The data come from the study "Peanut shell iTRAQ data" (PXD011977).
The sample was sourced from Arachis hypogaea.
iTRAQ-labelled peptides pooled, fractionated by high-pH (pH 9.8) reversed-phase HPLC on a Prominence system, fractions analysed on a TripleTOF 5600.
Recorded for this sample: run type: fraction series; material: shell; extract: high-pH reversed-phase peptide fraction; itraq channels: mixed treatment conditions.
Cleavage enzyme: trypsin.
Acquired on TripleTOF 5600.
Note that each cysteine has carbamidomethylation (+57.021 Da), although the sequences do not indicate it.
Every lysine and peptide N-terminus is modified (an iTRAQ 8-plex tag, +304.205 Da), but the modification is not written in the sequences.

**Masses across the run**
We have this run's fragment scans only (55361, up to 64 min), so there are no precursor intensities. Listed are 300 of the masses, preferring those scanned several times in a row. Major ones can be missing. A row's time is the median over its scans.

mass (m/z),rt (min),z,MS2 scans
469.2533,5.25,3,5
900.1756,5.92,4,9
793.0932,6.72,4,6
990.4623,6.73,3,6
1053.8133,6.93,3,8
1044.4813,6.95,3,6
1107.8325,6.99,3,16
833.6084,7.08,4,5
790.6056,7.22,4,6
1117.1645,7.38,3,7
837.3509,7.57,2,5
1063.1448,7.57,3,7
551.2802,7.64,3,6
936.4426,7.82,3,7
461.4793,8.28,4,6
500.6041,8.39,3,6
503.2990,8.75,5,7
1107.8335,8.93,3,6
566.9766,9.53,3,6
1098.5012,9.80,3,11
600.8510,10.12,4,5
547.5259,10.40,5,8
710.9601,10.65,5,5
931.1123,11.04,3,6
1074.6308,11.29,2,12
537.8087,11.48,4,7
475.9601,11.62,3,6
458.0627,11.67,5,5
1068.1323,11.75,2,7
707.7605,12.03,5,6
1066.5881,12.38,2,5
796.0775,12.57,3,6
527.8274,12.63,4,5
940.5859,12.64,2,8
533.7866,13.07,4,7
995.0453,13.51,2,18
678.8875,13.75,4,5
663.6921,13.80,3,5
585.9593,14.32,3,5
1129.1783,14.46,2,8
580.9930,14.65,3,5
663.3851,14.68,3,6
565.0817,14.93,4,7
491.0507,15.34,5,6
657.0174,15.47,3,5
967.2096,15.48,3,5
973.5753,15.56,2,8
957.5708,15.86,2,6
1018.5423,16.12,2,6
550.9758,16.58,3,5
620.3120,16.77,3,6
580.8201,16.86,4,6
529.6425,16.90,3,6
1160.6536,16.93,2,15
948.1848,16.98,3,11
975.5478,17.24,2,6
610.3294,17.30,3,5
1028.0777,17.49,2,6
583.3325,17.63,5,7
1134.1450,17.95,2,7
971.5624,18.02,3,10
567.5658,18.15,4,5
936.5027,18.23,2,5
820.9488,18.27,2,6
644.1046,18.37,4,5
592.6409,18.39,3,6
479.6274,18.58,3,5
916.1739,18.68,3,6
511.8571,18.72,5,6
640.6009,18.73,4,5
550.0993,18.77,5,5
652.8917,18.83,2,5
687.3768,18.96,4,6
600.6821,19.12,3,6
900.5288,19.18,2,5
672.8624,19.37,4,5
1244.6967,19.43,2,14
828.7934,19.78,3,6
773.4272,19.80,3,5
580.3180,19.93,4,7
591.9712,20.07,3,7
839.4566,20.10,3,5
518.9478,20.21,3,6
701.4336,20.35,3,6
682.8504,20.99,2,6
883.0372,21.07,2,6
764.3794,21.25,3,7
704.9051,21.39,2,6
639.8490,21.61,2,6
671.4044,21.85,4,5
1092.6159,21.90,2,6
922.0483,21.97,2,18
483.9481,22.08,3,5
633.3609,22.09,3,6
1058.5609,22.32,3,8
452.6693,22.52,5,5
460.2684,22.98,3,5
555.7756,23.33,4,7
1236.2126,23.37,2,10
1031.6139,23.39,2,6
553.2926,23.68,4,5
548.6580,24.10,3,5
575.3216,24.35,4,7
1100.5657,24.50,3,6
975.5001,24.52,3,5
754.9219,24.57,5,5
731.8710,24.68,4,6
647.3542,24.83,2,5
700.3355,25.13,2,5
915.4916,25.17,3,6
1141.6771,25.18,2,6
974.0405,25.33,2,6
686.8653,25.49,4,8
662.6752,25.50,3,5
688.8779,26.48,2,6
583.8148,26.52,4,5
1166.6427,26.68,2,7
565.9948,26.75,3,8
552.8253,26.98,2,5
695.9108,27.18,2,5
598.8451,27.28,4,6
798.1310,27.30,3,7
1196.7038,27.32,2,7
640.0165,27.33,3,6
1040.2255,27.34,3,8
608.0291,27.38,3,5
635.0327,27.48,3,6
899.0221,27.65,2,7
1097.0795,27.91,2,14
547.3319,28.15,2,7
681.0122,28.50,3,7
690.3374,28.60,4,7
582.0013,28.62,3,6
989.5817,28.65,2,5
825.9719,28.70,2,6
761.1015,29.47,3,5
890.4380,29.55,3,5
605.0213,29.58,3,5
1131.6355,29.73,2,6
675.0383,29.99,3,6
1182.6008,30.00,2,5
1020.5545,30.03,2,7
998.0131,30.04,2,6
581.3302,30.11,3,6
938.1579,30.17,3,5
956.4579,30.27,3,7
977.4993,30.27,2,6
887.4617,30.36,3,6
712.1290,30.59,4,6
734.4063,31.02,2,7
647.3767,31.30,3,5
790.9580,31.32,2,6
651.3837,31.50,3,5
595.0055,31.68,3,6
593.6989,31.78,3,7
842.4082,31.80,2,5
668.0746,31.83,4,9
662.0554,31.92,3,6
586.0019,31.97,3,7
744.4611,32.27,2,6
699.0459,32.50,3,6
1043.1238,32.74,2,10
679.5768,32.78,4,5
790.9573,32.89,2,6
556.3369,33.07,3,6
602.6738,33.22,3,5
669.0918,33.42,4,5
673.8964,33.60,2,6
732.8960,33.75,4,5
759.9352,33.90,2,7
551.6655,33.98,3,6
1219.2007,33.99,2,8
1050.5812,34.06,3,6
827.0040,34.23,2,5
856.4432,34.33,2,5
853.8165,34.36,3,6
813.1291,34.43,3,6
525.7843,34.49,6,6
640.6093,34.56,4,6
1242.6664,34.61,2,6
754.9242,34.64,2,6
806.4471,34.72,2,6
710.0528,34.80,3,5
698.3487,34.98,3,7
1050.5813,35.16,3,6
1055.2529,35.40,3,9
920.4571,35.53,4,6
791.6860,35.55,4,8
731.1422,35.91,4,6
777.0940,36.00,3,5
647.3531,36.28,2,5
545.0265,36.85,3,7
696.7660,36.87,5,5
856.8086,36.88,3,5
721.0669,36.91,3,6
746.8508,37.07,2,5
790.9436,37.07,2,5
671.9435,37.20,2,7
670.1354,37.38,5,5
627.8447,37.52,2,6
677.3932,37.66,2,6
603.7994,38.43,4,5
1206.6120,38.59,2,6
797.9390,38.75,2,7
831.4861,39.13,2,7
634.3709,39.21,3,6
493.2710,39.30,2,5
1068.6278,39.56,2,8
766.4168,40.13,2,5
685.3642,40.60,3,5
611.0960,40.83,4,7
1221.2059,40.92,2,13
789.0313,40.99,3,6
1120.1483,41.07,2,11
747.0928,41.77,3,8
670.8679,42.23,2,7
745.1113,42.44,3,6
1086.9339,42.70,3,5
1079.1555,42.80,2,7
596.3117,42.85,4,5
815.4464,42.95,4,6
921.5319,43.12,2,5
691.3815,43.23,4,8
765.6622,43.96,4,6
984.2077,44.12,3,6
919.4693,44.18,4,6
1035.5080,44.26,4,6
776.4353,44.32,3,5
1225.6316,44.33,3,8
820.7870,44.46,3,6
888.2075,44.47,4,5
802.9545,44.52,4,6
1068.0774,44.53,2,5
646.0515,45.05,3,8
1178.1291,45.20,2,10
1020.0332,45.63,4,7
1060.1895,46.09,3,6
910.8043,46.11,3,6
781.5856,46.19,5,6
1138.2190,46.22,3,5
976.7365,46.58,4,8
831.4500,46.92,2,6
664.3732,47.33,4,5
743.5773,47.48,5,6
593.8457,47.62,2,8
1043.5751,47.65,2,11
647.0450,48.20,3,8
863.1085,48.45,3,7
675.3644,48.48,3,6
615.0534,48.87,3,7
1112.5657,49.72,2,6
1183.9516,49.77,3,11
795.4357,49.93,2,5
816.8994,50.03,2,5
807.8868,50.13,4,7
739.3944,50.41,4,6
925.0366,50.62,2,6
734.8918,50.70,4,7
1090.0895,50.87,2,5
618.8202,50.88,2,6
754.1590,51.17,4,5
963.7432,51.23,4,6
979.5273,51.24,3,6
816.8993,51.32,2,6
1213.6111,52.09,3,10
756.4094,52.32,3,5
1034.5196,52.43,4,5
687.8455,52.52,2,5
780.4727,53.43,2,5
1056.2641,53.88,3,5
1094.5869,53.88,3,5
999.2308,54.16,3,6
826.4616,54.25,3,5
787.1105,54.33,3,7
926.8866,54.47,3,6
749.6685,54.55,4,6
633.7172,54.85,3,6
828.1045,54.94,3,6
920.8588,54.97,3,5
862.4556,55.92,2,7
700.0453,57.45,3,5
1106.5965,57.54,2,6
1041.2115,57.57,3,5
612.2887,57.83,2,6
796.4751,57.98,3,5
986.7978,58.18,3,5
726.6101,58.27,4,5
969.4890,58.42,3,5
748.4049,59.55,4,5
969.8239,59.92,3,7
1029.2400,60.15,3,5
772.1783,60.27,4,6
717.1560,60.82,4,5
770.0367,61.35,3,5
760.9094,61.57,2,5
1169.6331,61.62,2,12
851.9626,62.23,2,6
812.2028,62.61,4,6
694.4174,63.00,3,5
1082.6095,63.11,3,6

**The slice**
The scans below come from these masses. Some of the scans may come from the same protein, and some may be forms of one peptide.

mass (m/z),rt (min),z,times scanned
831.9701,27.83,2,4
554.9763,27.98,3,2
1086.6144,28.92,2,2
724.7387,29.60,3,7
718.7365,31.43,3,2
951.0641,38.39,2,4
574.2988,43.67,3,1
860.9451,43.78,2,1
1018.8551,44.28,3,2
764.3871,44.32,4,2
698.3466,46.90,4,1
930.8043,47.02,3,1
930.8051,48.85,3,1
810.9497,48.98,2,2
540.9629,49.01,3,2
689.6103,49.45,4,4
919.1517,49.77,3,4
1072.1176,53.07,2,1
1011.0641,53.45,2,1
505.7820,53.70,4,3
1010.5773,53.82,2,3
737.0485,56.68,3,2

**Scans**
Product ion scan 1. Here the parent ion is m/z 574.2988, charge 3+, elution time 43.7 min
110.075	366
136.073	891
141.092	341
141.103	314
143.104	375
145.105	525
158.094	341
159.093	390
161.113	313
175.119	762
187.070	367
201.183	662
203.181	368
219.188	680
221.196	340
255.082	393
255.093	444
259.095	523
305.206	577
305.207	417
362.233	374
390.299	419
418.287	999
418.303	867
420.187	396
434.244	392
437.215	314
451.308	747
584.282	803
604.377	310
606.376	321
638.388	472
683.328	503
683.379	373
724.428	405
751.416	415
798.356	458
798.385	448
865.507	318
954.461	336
Marked peaks:
y1 +R: 175.119
y3 +FD: 437.215
y4 +F: 584.282
y6 +DV: 798.385
y8 +GV: 954.461
b1 +I: 418.303
b3 +YG: 638.388
y1-NH3: 158.094
y3-NH3: 420.187
a1: 390.299
Imm-Y: 136.073
Candidate: IYGEGVDVFFDR
Conf.: 99%
Protein: Choline kinase N-terminal domain-containing protein (Ahy_B10g106229, A0A444XA59)

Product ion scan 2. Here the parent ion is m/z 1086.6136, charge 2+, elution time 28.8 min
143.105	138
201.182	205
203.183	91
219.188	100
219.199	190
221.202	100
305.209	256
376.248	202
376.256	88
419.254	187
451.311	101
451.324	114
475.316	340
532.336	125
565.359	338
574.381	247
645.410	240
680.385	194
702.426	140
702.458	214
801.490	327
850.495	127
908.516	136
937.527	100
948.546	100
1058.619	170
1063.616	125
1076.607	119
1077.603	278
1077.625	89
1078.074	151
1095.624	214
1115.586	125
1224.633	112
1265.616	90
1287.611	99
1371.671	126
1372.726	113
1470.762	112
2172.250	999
Marked peaks:
y1 +K: 451.324
y2 +N: 565.359
y3 +D: 680.385
y5 +GI: 850.495
y6 +S: 937.527
y9 +EGT: 1224.633
y11 +VF: 1470.762
b1 +A: 376.248
b2 +V: 475.316
b3 +V: 574.381
b4 +Q: 702.458
b7 +VFE: 1077.625
parent-H2O++: 1077.603
tag ion: 305.209
Candidate: AVVQVFEGTSGIDNK
Conf.: 99%
Protein: PPC domain-containing protein (Ahy_B04g073551, A0A444ZQT9)

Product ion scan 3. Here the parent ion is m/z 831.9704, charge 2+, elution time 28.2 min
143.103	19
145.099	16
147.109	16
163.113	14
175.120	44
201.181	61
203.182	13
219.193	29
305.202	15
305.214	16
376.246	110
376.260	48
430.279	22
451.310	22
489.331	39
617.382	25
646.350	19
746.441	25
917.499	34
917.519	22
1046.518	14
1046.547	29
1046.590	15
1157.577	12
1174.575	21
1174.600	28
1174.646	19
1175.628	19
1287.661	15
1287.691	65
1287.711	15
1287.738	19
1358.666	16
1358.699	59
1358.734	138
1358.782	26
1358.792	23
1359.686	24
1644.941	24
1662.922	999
Marked peaks:
y1 +R: 175.120
y4 +LAA: 430.279
y6 +SE: 646.350
y9 +SLA: 917.499
y10 +E: 1046.547
y11 +Q: 1174.600
y12 +L: 1287.691
b1 +A: 376.246
b2 +L: 489.331
b3 +Q: 617.382
b4 +E: 746.441
y11-NH3: 1157.577
parent: 1662.922
tag ion: 305.214
Candidate: ALQESLASELAAR
Conf.: 99%
Protein: F-ATPase gamma subunit (Ahy_A04g021217, A0A445DJL9)

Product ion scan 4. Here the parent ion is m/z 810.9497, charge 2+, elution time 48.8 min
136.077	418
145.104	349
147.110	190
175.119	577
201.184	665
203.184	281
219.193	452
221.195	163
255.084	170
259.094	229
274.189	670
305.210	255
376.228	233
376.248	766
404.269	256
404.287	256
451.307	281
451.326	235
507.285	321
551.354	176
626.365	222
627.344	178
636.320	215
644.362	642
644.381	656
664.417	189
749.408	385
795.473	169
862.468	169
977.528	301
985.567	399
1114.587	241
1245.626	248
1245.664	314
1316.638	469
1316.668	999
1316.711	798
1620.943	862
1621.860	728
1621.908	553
Marked peaks:
y1 +R: 175.119
y2 +V: 274.189
y5 +QLE: 644.381
y8 +LID: 985.567
y10 +ME: 1245.664
b1 +A: 376.248
b2 +M: 507.285
b3 +E: 636.320
b4 +L: 749.408
b6 +ID: 977.528
y5-H2O: 626.365
y5-NH3: 627.344
tag ion: 305.210
Candidate: AMELIDQLEVR
Conf.: 99%
Protein: anthranilate synthase (Ahy_B09g099660, A0A444XUC6)

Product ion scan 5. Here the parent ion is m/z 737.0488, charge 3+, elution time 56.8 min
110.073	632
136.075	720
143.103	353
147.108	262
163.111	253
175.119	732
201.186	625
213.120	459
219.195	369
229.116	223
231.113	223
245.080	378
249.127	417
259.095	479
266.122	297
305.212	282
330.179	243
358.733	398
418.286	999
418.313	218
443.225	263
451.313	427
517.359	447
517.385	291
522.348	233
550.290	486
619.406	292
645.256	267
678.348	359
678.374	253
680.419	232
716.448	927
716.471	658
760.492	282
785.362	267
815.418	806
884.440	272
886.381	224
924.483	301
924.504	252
Marked peaks:
y1 +R: 175.119
y4 +FLD: 550.290
y5 +Q: 678.348
y6 +H: 815.418
b1 +I: 418.286
b2 +V: 517.359
b3 +Y: 680.419
b5 +ED: 924.504
Imm-H: 110.073
Imm-Y: 136.075
Candidate: IVYEDLDEIHQFLDR
Conf.: 99%
Protein: Protein-serine/threonine kinase (Ahy_B03g065138, A0A445A0T6)

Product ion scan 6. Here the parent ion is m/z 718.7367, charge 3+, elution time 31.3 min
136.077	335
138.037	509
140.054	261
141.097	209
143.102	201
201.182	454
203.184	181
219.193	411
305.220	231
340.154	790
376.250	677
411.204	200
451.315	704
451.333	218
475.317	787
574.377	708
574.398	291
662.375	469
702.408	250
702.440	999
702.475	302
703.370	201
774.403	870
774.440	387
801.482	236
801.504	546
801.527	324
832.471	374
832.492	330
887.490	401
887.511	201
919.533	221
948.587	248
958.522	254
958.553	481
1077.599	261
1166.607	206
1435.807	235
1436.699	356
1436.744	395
Against scan 2, this peptide measures about 18.02 Da lighter. Shared peaks include scan 2's b1, b2, b3 and y1. Moved by the same mass: that scan's y3 to 662.375.
Marked peaks:
y1 +K: 451.315
y3 +D(-h2o)N: 662.375
y5 +GI: 832.492
y6 +S: 919.533
y8 +GT: 1077.599
b1 +A: 376.250
b2 +V: 475.317
b3 +V: 574.377
b4 +Q: 702.440
b5 +V: 801.504
b6 +F: 948.587
Candidate: AVVQVFEGTSGID(-h2o)NK
Conf.: 85%
Protein: PPC domain-containing protein (Ahy_B04g073551, A0A444ZQT9)

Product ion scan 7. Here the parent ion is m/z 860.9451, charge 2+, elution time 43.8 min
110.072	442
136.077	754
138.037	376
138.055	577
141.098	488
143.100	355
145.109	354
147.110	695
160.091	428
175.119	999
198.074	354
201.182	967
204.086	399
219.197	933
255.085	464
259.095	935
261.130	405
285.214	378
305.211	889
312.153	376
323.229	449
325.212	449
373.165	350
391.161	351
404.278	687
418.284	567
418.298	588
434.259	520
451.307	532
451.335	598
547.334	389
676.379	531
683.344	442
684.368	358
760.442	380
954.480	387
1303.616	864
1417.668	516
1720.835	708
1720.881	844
The same neutral mass as scan 1, in a different charge state and at about the same time. Shared peaks include scan 1's b1, y1 and y8.
Marked peaks:
y1 +R: 175.119
y5: 683.344
y8 +GVD: 954.480
y11 +YGE: 1303.616
b1 +I: 418.298
parent: 1720.881
Imm-Y: 136.077
tag ion: 305.211
Candidate: IYGEGVDVFFDR
Conf.: 90%
Protein: Choline kinase N-terminal domain-containing protein (Ahy_B10g106229, A0A444XA59)

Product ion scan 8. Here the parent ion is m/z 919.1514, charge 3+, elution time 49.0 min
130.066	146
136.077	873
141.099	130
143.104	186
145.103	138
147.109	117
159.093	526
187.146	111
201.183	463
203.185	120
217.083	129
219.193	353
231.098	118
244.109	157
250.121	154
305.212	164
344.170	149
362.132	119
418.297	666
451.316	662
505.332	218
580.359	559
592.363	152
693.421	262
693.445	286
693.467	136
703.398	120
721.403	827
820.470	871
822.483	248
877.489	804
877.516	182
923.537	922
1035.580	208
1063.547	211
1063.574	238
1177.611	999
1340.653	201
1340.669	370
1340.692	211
Marked peaks:
y1 +K: 451.316
y2 +E: 580.359
y3 +L: 693.445
y4 +E: 822.483
y5 +T: 923.537
b1 +L: 418.297
b2 +S: 505.332
b3 +S: 592.363
b4 +E: 721.403
b5 +V: 820.470
b6 +G: 877.489
b7 +W: 1063.574
b8 +N: 1177.611
b9 +Y: 1340.669
b4-H2O: 703.398
a7: 1035.580
internal SE: 217.083
internal TE: 231.098
internal GW: 244.109
Imm-Y: 136.077
Imm-W: 159.093
tag ion: 305.212
Candidate: LSSEVGWNYYDTITELEK
Conf.: 99%
Protein: 60S ribosomal protein (Ahy_A02g006405, A0A445E9P2)

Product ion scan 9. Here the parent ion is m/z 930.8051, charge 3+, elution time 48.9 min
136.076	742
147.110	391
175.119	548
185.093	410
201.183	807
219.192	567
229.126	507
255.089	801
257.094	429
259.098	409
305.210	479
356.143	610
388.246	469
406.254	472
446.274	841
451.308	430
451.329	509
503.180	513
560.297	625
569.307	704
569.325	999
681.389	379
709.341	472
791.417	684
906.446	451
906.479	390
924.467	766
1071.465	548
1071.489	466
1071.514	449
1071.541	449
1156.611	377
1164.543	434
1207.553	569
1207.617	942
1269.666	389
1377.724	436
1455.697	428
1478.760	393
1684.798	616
Marked peaks:
y1 +R: 175.119
y4 +SIA: 446.274
y7 +VMN(deam): 791.417
y8 +D: 906.446
y11 +STI: 1207.617
y13 +GI: 1377.724
y14 +T: 1478.760
b1 +T: 406.254
b2 +Y: 569.325
b5 +PEE: 924.467
b6 +M(ox): 1071.489
y2-NH3: 229.126
internal PEEM(ox): 503.180
Imm-Y: 136.076
Candidate: TYPEEM(ox)IQTGISTIDVMN(deam)SIAR
Conf.: 98%
Protein: PPC domain-containing protein (Ahy_B04g073551, A0A444ZQT9)

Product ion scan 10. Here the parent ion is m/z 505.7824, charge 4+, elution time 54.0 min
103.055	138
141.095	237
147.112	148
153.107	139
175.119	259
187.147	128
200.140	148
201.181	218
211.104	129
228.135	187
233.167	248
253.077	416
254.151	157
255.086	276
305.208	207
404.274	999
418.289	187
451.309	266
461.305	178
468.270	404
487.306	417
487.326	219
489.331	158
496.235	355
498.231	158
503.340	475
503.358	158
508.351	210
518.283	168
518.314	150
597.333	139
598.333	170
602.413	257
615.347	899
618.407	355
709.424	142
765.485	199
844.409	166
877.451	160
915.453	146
Marked peaks:
y1 +R: 175.119
y4 +TIE: 518.283
y5 +P: 615.347
y7 +ND: 844.409
y8 +A: 915.453
b1 +V: 404.274
b3 +TL: 618.407
b4 +F: 765.485
y5-H2O: 597.333
b2-H2O: 487.326
tag ion: 305.208
Candidate: VTLFLNLANDPTIER
Conf.: 99%
Protein: PPC domain-containing protein (Ahy_B04g073551, A0A444ZQT9)

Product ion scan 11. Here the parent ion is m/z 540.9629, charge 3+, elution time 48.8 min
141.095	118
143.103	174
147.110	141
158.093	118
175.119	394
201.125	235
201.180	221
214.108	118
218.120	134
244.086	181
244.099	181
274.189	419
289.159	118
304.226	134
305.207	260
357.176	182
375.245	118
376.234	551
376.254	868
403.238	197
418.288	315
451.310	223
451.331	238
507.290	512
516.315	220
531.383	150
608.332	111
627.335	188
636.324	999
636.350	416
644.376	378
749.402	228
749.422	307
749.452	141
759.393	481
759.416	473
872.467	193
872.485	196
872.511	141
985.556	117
Same neutral mass as scan 4, in a different charge state and at about the same time. Recurring here: scan 4's b1, b2, b3, b4, y1, y2, y5 and y8.
Marked peaks:
y1 +R: 175.119
y2 +V: 274.189
y4 +LE: 516.315
y5 +Q: 644.376
y6 +D: 759.393
y7 +I: 872.485
y8 +L: 985.556
b1 +A: 376.254
b2 +M: 507.290
b3 +E: 636.324
b4 +L: 749.422
y1-NH3: 158.093
y5-NH3: 627.335
a3: 608.332
internal IDQ: 357.176
Candidate: AMELIDQLEVR
Conf.: 99%
Protein: anthranilate synthase (Ahy_B09g099660, A0A444XUC6)

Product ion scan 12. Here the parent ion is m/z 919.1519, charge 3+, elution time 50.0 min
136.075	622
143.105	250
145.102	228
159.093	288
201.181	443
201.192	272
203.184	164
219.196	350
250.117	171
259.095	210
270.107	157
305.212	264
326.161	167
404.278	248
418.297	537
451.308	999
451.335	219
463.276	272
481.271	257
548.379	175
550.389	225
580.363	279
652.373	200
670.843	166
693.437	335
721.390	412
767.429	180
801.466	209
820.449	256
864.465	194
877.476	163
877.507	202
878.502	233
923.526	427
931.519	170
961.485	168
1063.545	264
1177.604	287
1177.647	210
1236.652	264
The same precursor as scan 8. Recurring here: that scan's b1, b4, b6, b8, y1, y2, y3 and y5.
Marked peaks:
y1 +K: 451.308
y2 +E: 580.363
y3 +L: 693.437
y5 +TE: 923.526
b1 +L: 418.297
b4 +SSE: 721.390
b5 +V: 820.449
b6 +G: 877.507
b7 +W: 1063.545
b8 +N: 1177.604
Imm-Y: 136.075
Imm-W: 159.093
tag ion: 305.212
Candidate: LSSEVGWNYYDTITELEK
Conf.: 90%
Protein: 60S ribosomal protein (Ahy_A02g006405, A0A445E9P2)

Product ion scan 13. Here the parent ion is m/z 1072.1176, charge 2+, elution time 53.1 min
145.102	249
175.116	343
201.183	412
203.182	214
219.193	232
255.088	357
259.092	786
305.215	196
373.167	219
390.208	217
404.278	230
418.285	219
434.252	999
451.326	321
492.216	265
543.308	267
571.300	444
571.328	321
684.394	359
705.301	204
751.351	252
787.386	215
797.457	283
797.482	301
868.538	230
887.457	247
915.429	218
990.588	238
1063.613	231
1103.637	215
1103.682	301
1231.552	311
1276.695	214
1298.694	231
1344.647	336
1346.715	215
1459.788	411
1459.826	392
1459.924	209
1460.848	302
Marked peaks:
y1 +R: 175.116
y3 +SQ: 390.208
y8: 990.588
y9 +I: 1103.637
y12 +AGD: 1346.715
y13 +L: 1459.826
b1 +E: 434.252
b2 +H: 571.300
b3 +I: 684.394
b4 +L: 797.482
a2: 543.308
parent-NH3++: 1063.613
Candidate: EHILAGDIFQIVLSQR
Conf.: 90%
Protein: anthranilate synthase (Ahy_B09g099660, A0A444XUC6)

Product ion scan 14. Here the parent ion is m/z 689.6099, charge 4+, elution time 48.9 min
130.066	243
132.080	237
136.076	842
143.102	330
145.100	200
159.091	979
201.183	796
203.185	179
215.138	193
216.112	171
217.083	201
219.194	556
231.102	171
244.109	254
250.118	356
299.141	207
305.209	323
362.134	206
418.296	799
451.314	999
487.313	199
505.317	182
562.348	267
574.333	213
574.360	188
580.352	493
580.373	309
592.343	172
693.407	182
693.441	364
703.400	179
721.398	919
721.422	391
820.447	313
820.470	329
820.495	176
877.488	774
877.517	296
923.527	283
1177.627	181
Same neutral mass as scan 8, at another charge and at about the same time. The peaks in common include scan 8's b4, b5, b6, b8, y1, y2, y3 and y5.
Marked peaks:
y1 +K: 451.314
y2 +E: 580.352
y3 +L: 693.441
y5 +TE: 923.527
b1 +L: 418.296
b2 +S: 505.317
b4 +SE: 721.398
b5 +V: 820.470
b6 +G: 877.488
b8 +WN: 1177.627
y2-H2O: 562.348
b2-H2O: 487.313
b4-H2O: 703.400
a4: 693.407
internal TI: 215.138
internal SE: 217.083
Imm-Y: 136.076
Imm-W: 159.091
tag ion: 305.209
Candidate: LSSEVGWNYYDTITELEK
Conf.: 99%
Protein: 60S ribosomal protein (Ahy_A02g006405, A0A445E9P2)

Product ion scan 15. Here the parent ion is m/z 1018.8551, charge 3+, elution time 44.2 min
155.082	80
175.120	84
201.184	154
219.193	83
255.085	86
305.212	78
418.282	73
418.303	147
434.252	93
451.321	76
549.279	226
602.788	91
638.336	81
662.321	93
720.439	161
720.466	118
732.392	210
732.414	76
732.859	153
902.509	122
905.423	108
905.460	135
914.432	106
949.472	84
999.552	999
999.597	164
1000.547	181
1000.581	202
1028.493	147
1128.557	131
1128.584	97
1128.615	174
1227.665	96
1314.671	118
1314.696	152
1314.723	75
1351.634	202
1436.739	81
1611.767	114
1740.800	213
Marked peaks:
y1 +R: 175.120
y7: 732.392
y9 +GL: 902.509
y10 +P: 999.552
y11 +E: 1128.584
y12 +V: 1227.665
y13 +S: 1314.696
b1 +E: 434.252
b2 +D: 549.279
b8++: 602.788
b9 +F: 1351.634
b10++ +L: 732.859
b11 +F: 1611.767
b13++ +ES: 914.432
b15++ +VE: 1028.493
b13-H2O++: 905.423
internal PG: 155.082
tag ion: 305.212
y10 13C: 1000.547
Candidate: EDERDAPSFLFESVEPGLSVSNIGR
Conf.: 99%
Protein: anthranilate synthase (Ahy_B09g099660, A0A444XUC6)

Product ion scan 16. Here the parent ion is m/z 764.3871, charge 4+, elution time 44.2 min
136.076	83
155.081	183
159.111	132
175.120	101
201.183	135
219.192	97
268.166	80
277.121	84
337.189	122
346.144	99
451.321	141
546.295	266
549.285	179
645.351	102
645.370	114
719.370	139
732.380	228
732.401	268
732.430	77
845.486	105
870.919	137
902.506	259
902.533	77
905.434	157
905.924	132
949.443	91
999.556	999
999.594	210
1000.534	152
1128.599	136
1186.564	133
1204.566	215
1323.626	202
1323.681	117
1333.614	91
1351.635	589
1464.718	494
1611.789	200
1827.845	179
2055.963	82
The same neutral mass as scan 15, at another charge and at about the same time. The peaks in common include scan 15's b2, b9, b11, y1, y7, y9, y10 and y11.
Marked peaks:
y1 +R: 175.120
y5: 546.295
y6 +V: 645.370
y7 +S: 732.401
y8 +L: 845.486
y9 +G: 902.506
y10 +P: 999.556
y11 +E: 1128.599
b2 +ED: 549.285
b5 +ERD: 949.443
b8 +APS: 1204.566
b9 +F: 1351.635
b10 +L: 1464.718
b11 +F: 1611.789
b12++ +E: 870.919
b13 +S: 1827.845
b15 +VE: 2055.963
b8-H2O: 1186.564
b9-H2O: 1333.614
b13-H2O++: 905.434
b13-NH3++: 905.924
internal PG: 155.081
internal PGL: 268.166
Candidate: EDERDAPSFLFESVEPGLSVSNIGR
Conf.: 99%
Protein: anthranilate synthase (Ahy_B09g099660, A0A444XUC6)

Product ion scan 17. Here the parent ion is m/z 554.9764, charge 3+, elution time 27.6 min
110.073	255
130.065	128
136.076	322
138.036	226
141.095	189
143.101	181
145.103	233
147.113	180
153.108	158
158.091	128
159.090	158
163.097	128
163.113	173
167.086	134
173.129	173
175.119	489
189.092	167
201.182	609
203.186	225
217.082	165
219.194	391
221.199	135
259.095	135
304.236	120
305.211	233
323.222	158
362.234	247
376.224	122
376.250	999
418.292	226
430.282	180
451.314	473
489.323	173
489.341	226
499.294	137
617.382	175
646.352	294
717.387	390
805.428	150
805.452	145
The same neutral mass as scan 3, in a different charge state. The peaks in common include scan 3's b1, b2, b3, y1, y4 and y6.
Marked peaks:
y1 +R: 175.119
y4 +LAA: 430.282
y6 +SE: 646.352
y7 +A: 717.387
b1 +A: 376.250
b2 +L: 489.341
b3 +Q: 617.382
y1-NH3: 158.091
tag ion: 305.211
Candidate: ALQESLASELAAR
Conf.: 99%
Protein: F-ATPase gamma subunit (Ahy_A04g021217, A0A445DJL9)

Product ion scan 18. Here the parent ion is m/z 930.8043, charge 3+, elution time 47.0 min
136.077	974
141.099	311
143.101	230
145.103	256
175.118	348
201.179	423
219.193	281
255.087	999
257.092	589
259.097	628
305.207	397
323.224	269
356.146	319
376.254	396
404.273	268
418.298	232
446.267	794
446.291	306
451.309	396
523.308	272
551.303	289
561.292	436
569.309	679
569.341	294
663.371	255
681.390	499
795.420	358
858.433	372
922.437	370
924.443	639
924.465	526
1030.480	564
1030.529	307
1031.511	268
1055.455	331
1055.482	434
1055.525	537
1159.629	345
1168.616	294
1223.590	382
Same precursor as scan 9, but 2 min earlier. A modification may sit on another residue here, which would move the fragments between the two sites. The peaks in common include scan 9's b5, y1 and y4.
Marked peaks:
y1 +R: 175.118
y4 +SIA: 446.267
y5 +N(deam): 561.292
y8 +DVM(ox): 922.437
y11 +STI: 1223.590
b4: 795.420
b5 +E: 924.465
b6 +M: 1055.482
y8-CH4SO: 858.433
b2-H2O: 551.303
internal PEE: 356.146
Imm-Y: 136.077
Candidate: TYPEEMIQTGISTIDVM(ox)N(deam)SIAR
Conf.: 90%
Protein: PPC domain-containing protein (Ahy_B04g073551, A0A444ZQT9)

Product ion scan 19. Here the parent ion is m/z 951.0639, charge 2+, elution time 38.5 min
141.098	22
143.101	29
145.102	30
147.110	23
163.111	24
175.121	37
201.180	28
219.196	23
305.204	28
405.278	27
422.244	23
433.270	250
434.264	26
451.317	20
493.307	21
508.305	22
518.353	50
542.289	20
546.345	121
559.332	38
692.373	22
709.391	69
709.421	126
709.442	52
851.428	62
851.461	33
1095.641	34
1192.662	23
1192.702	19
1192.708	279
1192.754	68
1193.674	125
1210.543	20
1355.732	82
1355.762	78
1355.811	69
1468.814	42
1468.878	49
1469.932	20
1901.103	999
Marked peaks:
y1 +R: 175.121
y10: 1095.641
y11 +P: 1192.702
y12 +Y: 1355.762
y13 +I: 1468.878
b1 +Q: 433.270
b2 +I: 546.345
b3 +Y: 709.421
y5-NH3: 542.289
y8-H2O++: 434.264
a1: 405.278
a2: 518.353
parent: 1901.103
Candidate: QIYPPINVLPSLSR
Conf.: 90%
Protein: PPC domain-containing protein (Ahy_B04g073551, A0A444ZQT9)

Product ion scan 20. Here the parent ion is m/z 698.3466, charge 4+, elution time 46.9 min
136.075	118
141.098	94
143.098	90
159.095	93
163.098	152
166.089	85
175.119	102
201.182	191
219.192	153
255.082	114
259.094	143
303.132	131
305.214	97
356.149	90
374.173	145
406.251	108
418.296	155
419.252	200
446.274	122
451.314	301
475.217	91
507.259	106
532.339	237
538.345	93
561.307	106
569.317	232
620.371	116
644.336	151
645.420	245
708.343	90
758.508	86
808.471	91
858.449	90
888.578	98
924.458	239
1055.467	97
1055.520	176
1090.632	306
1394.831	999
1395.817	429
The same neutral mass as scan 18, at another charge and at about the same time. The peaks in common include that scan's b5, y1 and y4.
Marked peaks:
y1 +R: 175.119
y4 +SIA: 446.274
y5 +N(deam): 561.307
y6 +M(ox): 708.343
b2 +TY: 569.317
b5 +PEE: 924.458
b6 +M: 1055.520
y6-CH4SO: 644.336
Imm-Y: 136.075
tag ion: 305.214
Candidate: TYPEEMIQTGISTIDVM(ox)N(deam)SIAR
Conf.: 90%
Protein: PPC domain-containing protein (Ahy_B04g073551, A0A444ZQT9)

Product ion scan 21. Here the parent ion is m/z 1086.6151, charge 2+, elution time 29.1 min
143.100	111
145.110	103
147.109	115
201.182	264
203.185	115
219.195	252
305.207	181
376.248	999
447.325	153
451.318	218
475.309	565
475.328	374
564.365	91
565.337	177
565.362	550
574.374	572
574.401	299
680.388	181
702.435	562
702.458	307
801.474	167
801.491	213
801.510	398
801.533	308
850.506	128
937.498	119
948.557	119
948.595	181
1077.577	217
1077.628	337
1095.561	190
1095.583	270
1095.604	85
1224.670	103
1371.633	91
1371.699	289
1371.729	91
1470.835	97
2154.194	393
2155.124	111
The same precursor as scan 2 and at about the same time. The peaks in common include that scan's b1, b2, b7, y1, y2, y3 and y5.
Marked peaks:
y1 +K: 451.318
y2 +N: 565.362
y3 +D: 680.388
y5 +GI: 850.506
y8 +GTS: 1095.604
y10 +FE: 1371.699
b1 +A: 376.248
b2 +V: 475.309
b4 +VQ: 702.435
b5 +V: 801.510
b6 +F: 948.595
b7 +E: 1077.628
y8-H2O: 1077.577
a2: 447.325
Candidate: AVVQVFEGTSGIDNK
Conf.: 99%
Protein: PPC domain-containing protein (Ahy_B04g073551, A0A444ZQT9)

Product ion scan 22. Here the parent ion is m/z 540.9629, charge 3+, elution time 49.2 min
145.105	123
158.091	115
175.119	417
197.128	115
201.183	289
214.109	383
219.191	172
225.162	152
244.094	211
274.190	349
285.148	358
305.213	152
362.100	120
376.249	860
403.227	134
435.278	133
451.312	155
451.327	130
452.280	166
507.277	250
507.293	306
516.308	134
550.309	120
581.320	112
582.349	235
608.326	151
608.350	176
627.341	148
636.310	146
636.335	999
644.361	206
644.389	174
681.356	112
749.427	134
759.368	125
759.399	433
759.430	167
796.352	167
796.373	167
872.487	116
Same precursor as scan 11 and at about the same time. The peaks in common include scan 11's b3, b4, y1, y2, y4, y5, y6 and y7.
Marked peaks:
y1 +R: 175.119
y2 +V: 274.190
y3 +E: 403.227
y4 +L: 516.308
y5 +Q: 644.361
y6 +D: 759.399
y7 +I: 872.487
b1 +A: 376.249
b2 +M: 507.293
b3 +E: 636.335
b4 +L: 749.427
y1-NH3: 158.091
y5-NH3: 627.341
a3: 608.326
internal DQ: 244.094
tag ion: 305.213
Candidate: AMELIDQLEVR
Conf.: 99%
Protein: anthranilate synthase (Ahy_B09g099660, A0A444XUC6)

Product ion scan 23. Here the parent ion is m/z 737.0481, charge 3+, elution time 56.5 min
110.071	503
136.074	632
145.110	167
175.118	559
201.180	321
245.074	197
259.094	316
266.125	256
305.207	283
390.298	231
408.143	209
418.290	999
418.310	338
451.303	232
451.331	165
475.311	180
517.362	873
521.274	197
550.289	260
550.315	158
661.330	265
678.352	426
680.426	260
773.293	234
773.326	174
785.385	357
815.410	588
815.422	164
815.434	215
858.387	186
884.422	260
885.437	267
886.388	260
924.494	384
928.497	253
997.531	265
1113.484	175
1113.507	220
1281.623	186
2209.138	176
Same precursor as scan 5 and at about the same time. Shared peaks include scan 5's b1, b2, b3, b5, y1, y4, y5 and y6.
Marked peaks:
y1 +R: 175.118
y4 +FLD: 550.289
y5 +Q: 678.352
y6 +H: 815.410
y7 +I: 928.497
b1 +I: 418.290
b2 +V: 517.362
b3 +Y: 680.426
b5 +ED: 924.494
b8 +LDE: 1281.623
y5-NH3: 661.330
a1: 390.298
parent: 2209.138
internal ED: 245.074
internal HQ: 266.125
Imm-H: 110.071
Imm-Y: 136.074
Candidate: IVYEDLDEIHQFLDR
Conf.: 99%
Protein: Protein-serine/threonine kinase (Ahy_B03g065138, A0A445A0T6)

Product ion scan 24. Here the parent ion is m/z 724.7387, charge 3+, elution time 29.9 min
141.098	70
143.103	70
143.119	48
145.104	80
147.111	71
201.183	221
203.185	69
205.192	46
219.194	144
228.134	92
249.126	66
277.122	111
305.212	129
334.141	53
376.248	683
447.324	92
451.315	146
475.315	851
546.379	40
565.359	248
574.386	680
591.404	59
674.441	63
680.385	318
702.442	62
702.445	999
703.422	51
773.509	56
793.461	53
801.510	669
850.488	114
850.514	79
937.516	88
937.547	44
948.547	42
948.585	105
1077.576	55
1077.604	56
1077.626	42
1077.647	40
The same neutral mass as scan 2, at another charge. Shared peaks include that scan's b3, b4, b7, y1, y2, y3, y5 and y6.
Marked peaks:
y1 +K: 451.315
y2 +N: 565.359
y3 +D: 680.385
y4 +I: 793.461
y5 +G: 850.488
y6 +S: 937.516
b1 +A: 376.248
b2 +V: 475.315
b3 +V: 574.386
b4 +Q: 702.445
b5 +V: 801.510
b6 +F: 948.585
b7 +E: 1077.626
y8-H2O: 1077.576
a2: 447.324
internal VQ: 228.134
internal FEG: 334.141
tag ion: 305.212
Candidate: AVVQVFEGTSGIDNK
Conf.: 99%
Protein: PPC domain-containing protein (Ahy_B04g073551, A0A444ZQT9)

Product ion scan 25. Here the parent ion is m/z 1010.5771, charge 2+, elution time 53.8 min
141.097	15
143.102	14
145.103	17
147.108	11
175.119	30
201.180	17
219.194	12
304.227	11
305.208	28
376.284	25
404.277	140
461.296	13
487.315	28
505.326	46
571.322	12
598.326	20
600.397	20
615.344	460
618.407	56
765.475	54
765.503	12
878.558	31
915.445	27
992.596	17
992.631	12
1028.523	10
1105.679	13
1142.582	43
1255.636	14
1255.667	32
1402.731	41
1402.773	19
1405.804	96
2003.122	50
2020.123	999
Same neutral mass as scan 10, at another charge and at about the same time. The peaks in common include that scan's b1, b3, b4, y1, y5 and y8.
Marked peaks:
y1 +R: 175.119
y5: 615.344
y8 +AND: 915.445
y9 +L: 1028.523
y10 +N: 1142.582
y11 +L: 1255.667
y12 +F: 1402.731
b1 +V: 404.277
b2 +T: 505.326
b3 +L: 618.407
b4 +F: 765.475
b5 +L: 878.558
b6 +N: 992.596
b7 +L: 1105.679
b10 +AND: 1405.804
y5-NH3: 598.326
b2-H2O: 487.315
b3-H2O: 600.397
a1: 376.284
parent: 2020.123
tag ion: 305.208
Candidate: VTLFLNLANDPTIER
Conf.: 99%
Protein: PPC domain-containing protein (Ahy_B04g073551, A0A444ZQT9)

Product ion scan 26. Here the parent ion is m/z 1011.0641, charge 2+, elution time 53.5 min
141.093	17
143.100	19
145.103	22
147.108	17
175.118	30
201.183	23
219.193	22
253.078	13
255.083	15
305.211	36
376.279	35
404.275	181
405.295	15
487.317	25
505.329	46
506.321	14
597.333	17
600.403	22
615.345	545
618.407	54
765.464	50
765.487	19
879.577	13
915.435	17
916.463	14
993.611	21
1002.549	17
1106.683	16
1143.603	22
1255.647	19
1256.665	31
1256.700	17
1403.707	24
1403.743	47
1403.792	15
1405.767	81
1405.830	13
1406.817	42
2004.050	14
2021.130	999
Relative to scan 25, the neutral mass is about 0.97 Da heavier. Shared peaks include scan 25's b1, b2, b3, b4, y1, y5 and y8. Shifted by that mass: scan 25's y11 to 1256.665, y12 to 1403.707.
Marked peaks:
y1 +R: 175.118
y5: 615.345
y8 +AND: 915.435
y11 +LN(deam)L: 1256.665
y12 +F: 1403.707
b1 +V: 404.275
b2 +T: 505.329
b3 +L: 618.407
b4 +F: 765.487
b6 +LN(deam): 993.611
b7 +L: 1106.683
y5-H2O: 597.333
b2-H2O: 487.317
b3-H2O: 600.403
a1: 376.279
parent-NH3++: 1002.549
parent: 2021.130
tag ion: 305.211
Candidate: VTLFLN(deam)LANDPTIER
Conf.: 85%
Protein: PPC domain-containing protein (Ahy_B04g073551, A0A444ZQT9)

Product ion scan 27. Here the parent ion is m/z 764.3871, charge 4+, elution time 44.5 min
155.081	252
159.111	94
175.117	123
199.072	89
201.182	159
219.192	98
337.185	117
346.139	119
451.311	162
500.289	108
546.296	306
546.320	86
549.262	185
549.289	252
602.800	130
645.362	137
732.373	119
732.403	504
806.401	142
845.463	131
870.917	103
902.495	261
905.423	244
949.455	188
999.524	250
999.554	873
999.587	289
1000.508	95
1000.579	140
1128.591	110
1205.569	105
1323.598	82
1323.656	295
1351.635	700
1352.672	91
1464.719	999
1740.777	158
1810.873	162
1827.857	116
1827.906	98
The same precursor as scan 16 and at about the same time. The peaks in common include scan 16's b13, y1, y5, y6, y7, y9, y10 and y11.
Marked peaks:
y1 +R: 175.117
y5: 546.296
y6 +V: 645.362
y7 +S: 732.403
y8 +L: 845.463
y9 +G: 902.495
y10 +P: 999.554
y10++: 500.289
y11 +E: 1128.591
b2 +ED: 549.289
b5 +ERD: 949.455
b8++ +APS: 602.800
b9 +F: 1351.635
b10 +L: 1464.719
b11++ +F: 806.401
b12++ +E: 870.917
b13 +S: 1827.857
b19++: 1205.569
b13-H2O++: 905.423
internal PG: 155.081
Candidate: EDERDAPSFLFESVEPGLSVSNIGR
Conf.: 99%
Protein: anthranilate synthase (Ahy_B09g099660, A0A444XUC6)

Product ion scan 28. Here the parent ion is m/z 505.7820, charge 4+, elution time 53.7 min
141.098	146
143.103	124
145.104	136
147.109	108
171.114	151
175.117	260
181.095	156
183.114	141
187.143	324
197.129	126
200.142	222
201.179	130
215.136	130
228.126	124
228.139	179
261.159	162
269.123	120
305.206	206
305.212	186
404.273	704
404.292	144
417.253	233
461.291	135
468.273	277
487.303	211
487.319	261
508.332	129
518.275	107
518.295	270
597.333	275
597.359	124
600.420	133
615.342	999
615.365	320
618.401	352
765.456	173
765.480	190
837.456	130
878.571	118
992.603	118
Same precursor as scan 10 and at about the same time. Shared peaks include that scan's b3, b4, y1, y4 and y5.
Marked peaks:
y1 +R: 175.117
y3 +IE: 417.253
y4 +T: 518.295
y5 +P: 615.342
b3 +VTL: 618.401
b4 +F: 765.480
b5 +L: 878.571
b6 +N: 992.603
y5-H2O: 597.333
b2-H2O: 487.319
tag ion: 305.212
Candidate: VTLFLNLANDPTIER
Conf.: 99%
Protein: PPC domain-containing protein (Ahy_B04g073551, A0A444ZQT9)

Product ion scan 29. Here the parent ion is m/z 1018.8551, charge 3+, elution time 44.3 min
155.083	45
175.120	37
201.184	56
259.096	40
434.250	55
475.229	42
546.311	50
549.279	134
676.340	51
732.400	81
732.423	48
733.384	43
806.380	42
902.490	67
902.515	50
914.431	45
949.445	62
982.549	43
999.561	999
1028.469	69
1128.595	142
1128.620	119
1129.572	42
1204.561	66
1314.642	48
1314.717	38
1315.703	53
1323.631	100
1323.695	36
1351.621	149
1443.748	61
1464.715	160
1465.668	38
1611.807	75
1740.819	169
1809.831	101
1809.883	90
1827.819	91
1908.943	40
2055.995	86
The same precursor as scan 15 and at about the same time. The peaks in common include that scan's b9, b13++, y1, y7, y9, y10, y11 and y13.
Marked peaks:
y1 +R: 175.120
y7: 732.400
y9 +GL: 902.515
y10 +P: 999.561
y11 +E: 1128.595
y13 +SV: 1314.717
y14 +E: 1443.748
b1 +E: 434.250
b2 +D: 549.279
b5 +ERD: 949.445
b5++: 475.229
b8 +APS: 1204.561
b9 +F: 1351.621
b10 +L: 1464.715
b11 +F: 1611.807
b12 +E: 1740.819
b13++ +S: 914.431
b15 +VE: 2055.995
y10-NH3: 982.549
b13-H2O: 1809.883
b14-H2O: 1908.943
Candidate: EDERDAPSFLFESVEPGLSVSNIGR
Conf.: 99%
Protein: anthranilate synthase (Ahy_B09g099660, A0A444XUC6)

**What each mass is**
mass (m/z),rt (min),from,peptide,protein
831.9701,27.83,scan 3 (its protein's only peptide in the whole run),ALQESLASELAAR,F-ATPase gamma subunit (A0A445DJL9) (rests on one peptide)
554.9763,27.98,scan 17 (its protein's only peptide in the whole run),ALQESLASELAAR,F-ATPase gamma subunit (A0A445DJL9) (rests on one peptide)
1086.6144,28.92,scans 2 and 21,AVVQVFEGTSGIDNK,PPC domain-containing protein (A0A444ZQT9)
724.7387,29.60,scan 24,AVVQVFEGTSGIDNK,PPC domain-containing protein (A0A444ZQT9)
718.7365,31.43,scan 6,AVVQVFEGTSGID(-h2o)NK,PPC domain-containing protein (A0A444ZQT9)
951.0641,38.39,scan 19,QIYPPINVLPSLSR,PPC domain-containing protein (A0A444ZQT9)
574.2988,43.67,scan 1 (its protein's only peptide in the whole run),IYGEGVDVFFDR,Choline kinase N-terminal domain-containing protein (A0A444XA59) (rests on one peptide)
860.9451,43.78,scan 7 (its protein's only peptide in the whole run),IYGEGVDVFFDR,Choline kinase N-terminal domain-containing protein (A0A444XA59) (rests on one peptide)
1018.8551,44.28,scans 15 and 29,EDERDAPSFLFESVEPGLSVSNIGR,anthranilate synthase (A0A444XUC6)
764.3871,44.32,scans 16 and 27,EDERDAPSFLFESVEPGLSVSNIGR,anthranilate synthase (A0A444XUC6)
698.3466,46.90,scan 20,TYPEEMIQTGISTIDVM(ox)N(deam)SIAR,PPC domain-containing protein (A0A444ZQT9)
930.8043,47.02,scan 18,TYPEEMIQTGISTIDVM(ox)N(deam)SIAR,PPC domain-containing protein (A0A444ZQT9)
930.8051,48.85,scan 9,TYPEEM(ox)IQTGISTIDVMN(deam)SIAR,PPC domain-containing protein (A0A444ZQT9)
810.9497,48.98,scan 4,AMELIDQLEVR,anthranilate synthase (A0A444XUC6)
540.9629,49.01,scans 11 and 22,AMELIDQLEVR,anthranilate synthase (A0A444XUC6)
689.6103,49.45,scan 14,LSSEVGWNYYDTITELEK,60S ribosomal protein (A0A445E9P2)
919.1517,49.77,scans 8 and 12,LSSEVGWNYYDTITELEK,60S ribosomal protein (A0A445E9P2)
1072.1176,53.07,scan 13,EHILAGDIFQIVLSQR,anthranilate synthase (A0A444XUC6)
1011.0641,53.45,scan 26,VTLFLN(deam)LANDPTIER,PPC domain-containing protein (A0A444ZQT9)
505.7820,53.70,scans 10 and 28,VTLFLNLANDPTIER,PPC domain-containing protein (A0A444ZQT9)
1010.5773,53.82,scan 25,VTLFLNLANDPTIER,PPC domain-containing protein (A0A444ZQT9)
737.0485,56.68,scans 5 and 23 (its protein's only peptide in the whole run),IVYEDLDEIHQFLDR,Protein-serine/threonine kinase (A0A445A0T6) (rests on one peptide)

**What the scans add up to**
- Scans 2, 6, 9, 10, 18, 19, 20, 21, 24, 25, 26 and 28: 4 peptides of PPC domain-containing protein (Ahy_B04g073551, A0A444ZQT9). These scans cover residues 79-93, 149-170, 246-260 and 396-409 of its 833 residues.
- Scans 4, 11, 13, 15, 16, 22, 27 and 29: 3 peptides of anthranilate synthase (Ahy_B09g099660, A0A444XUC6). These scans cover residues 87-111, 300-315 and 473-483 of its 578 residues.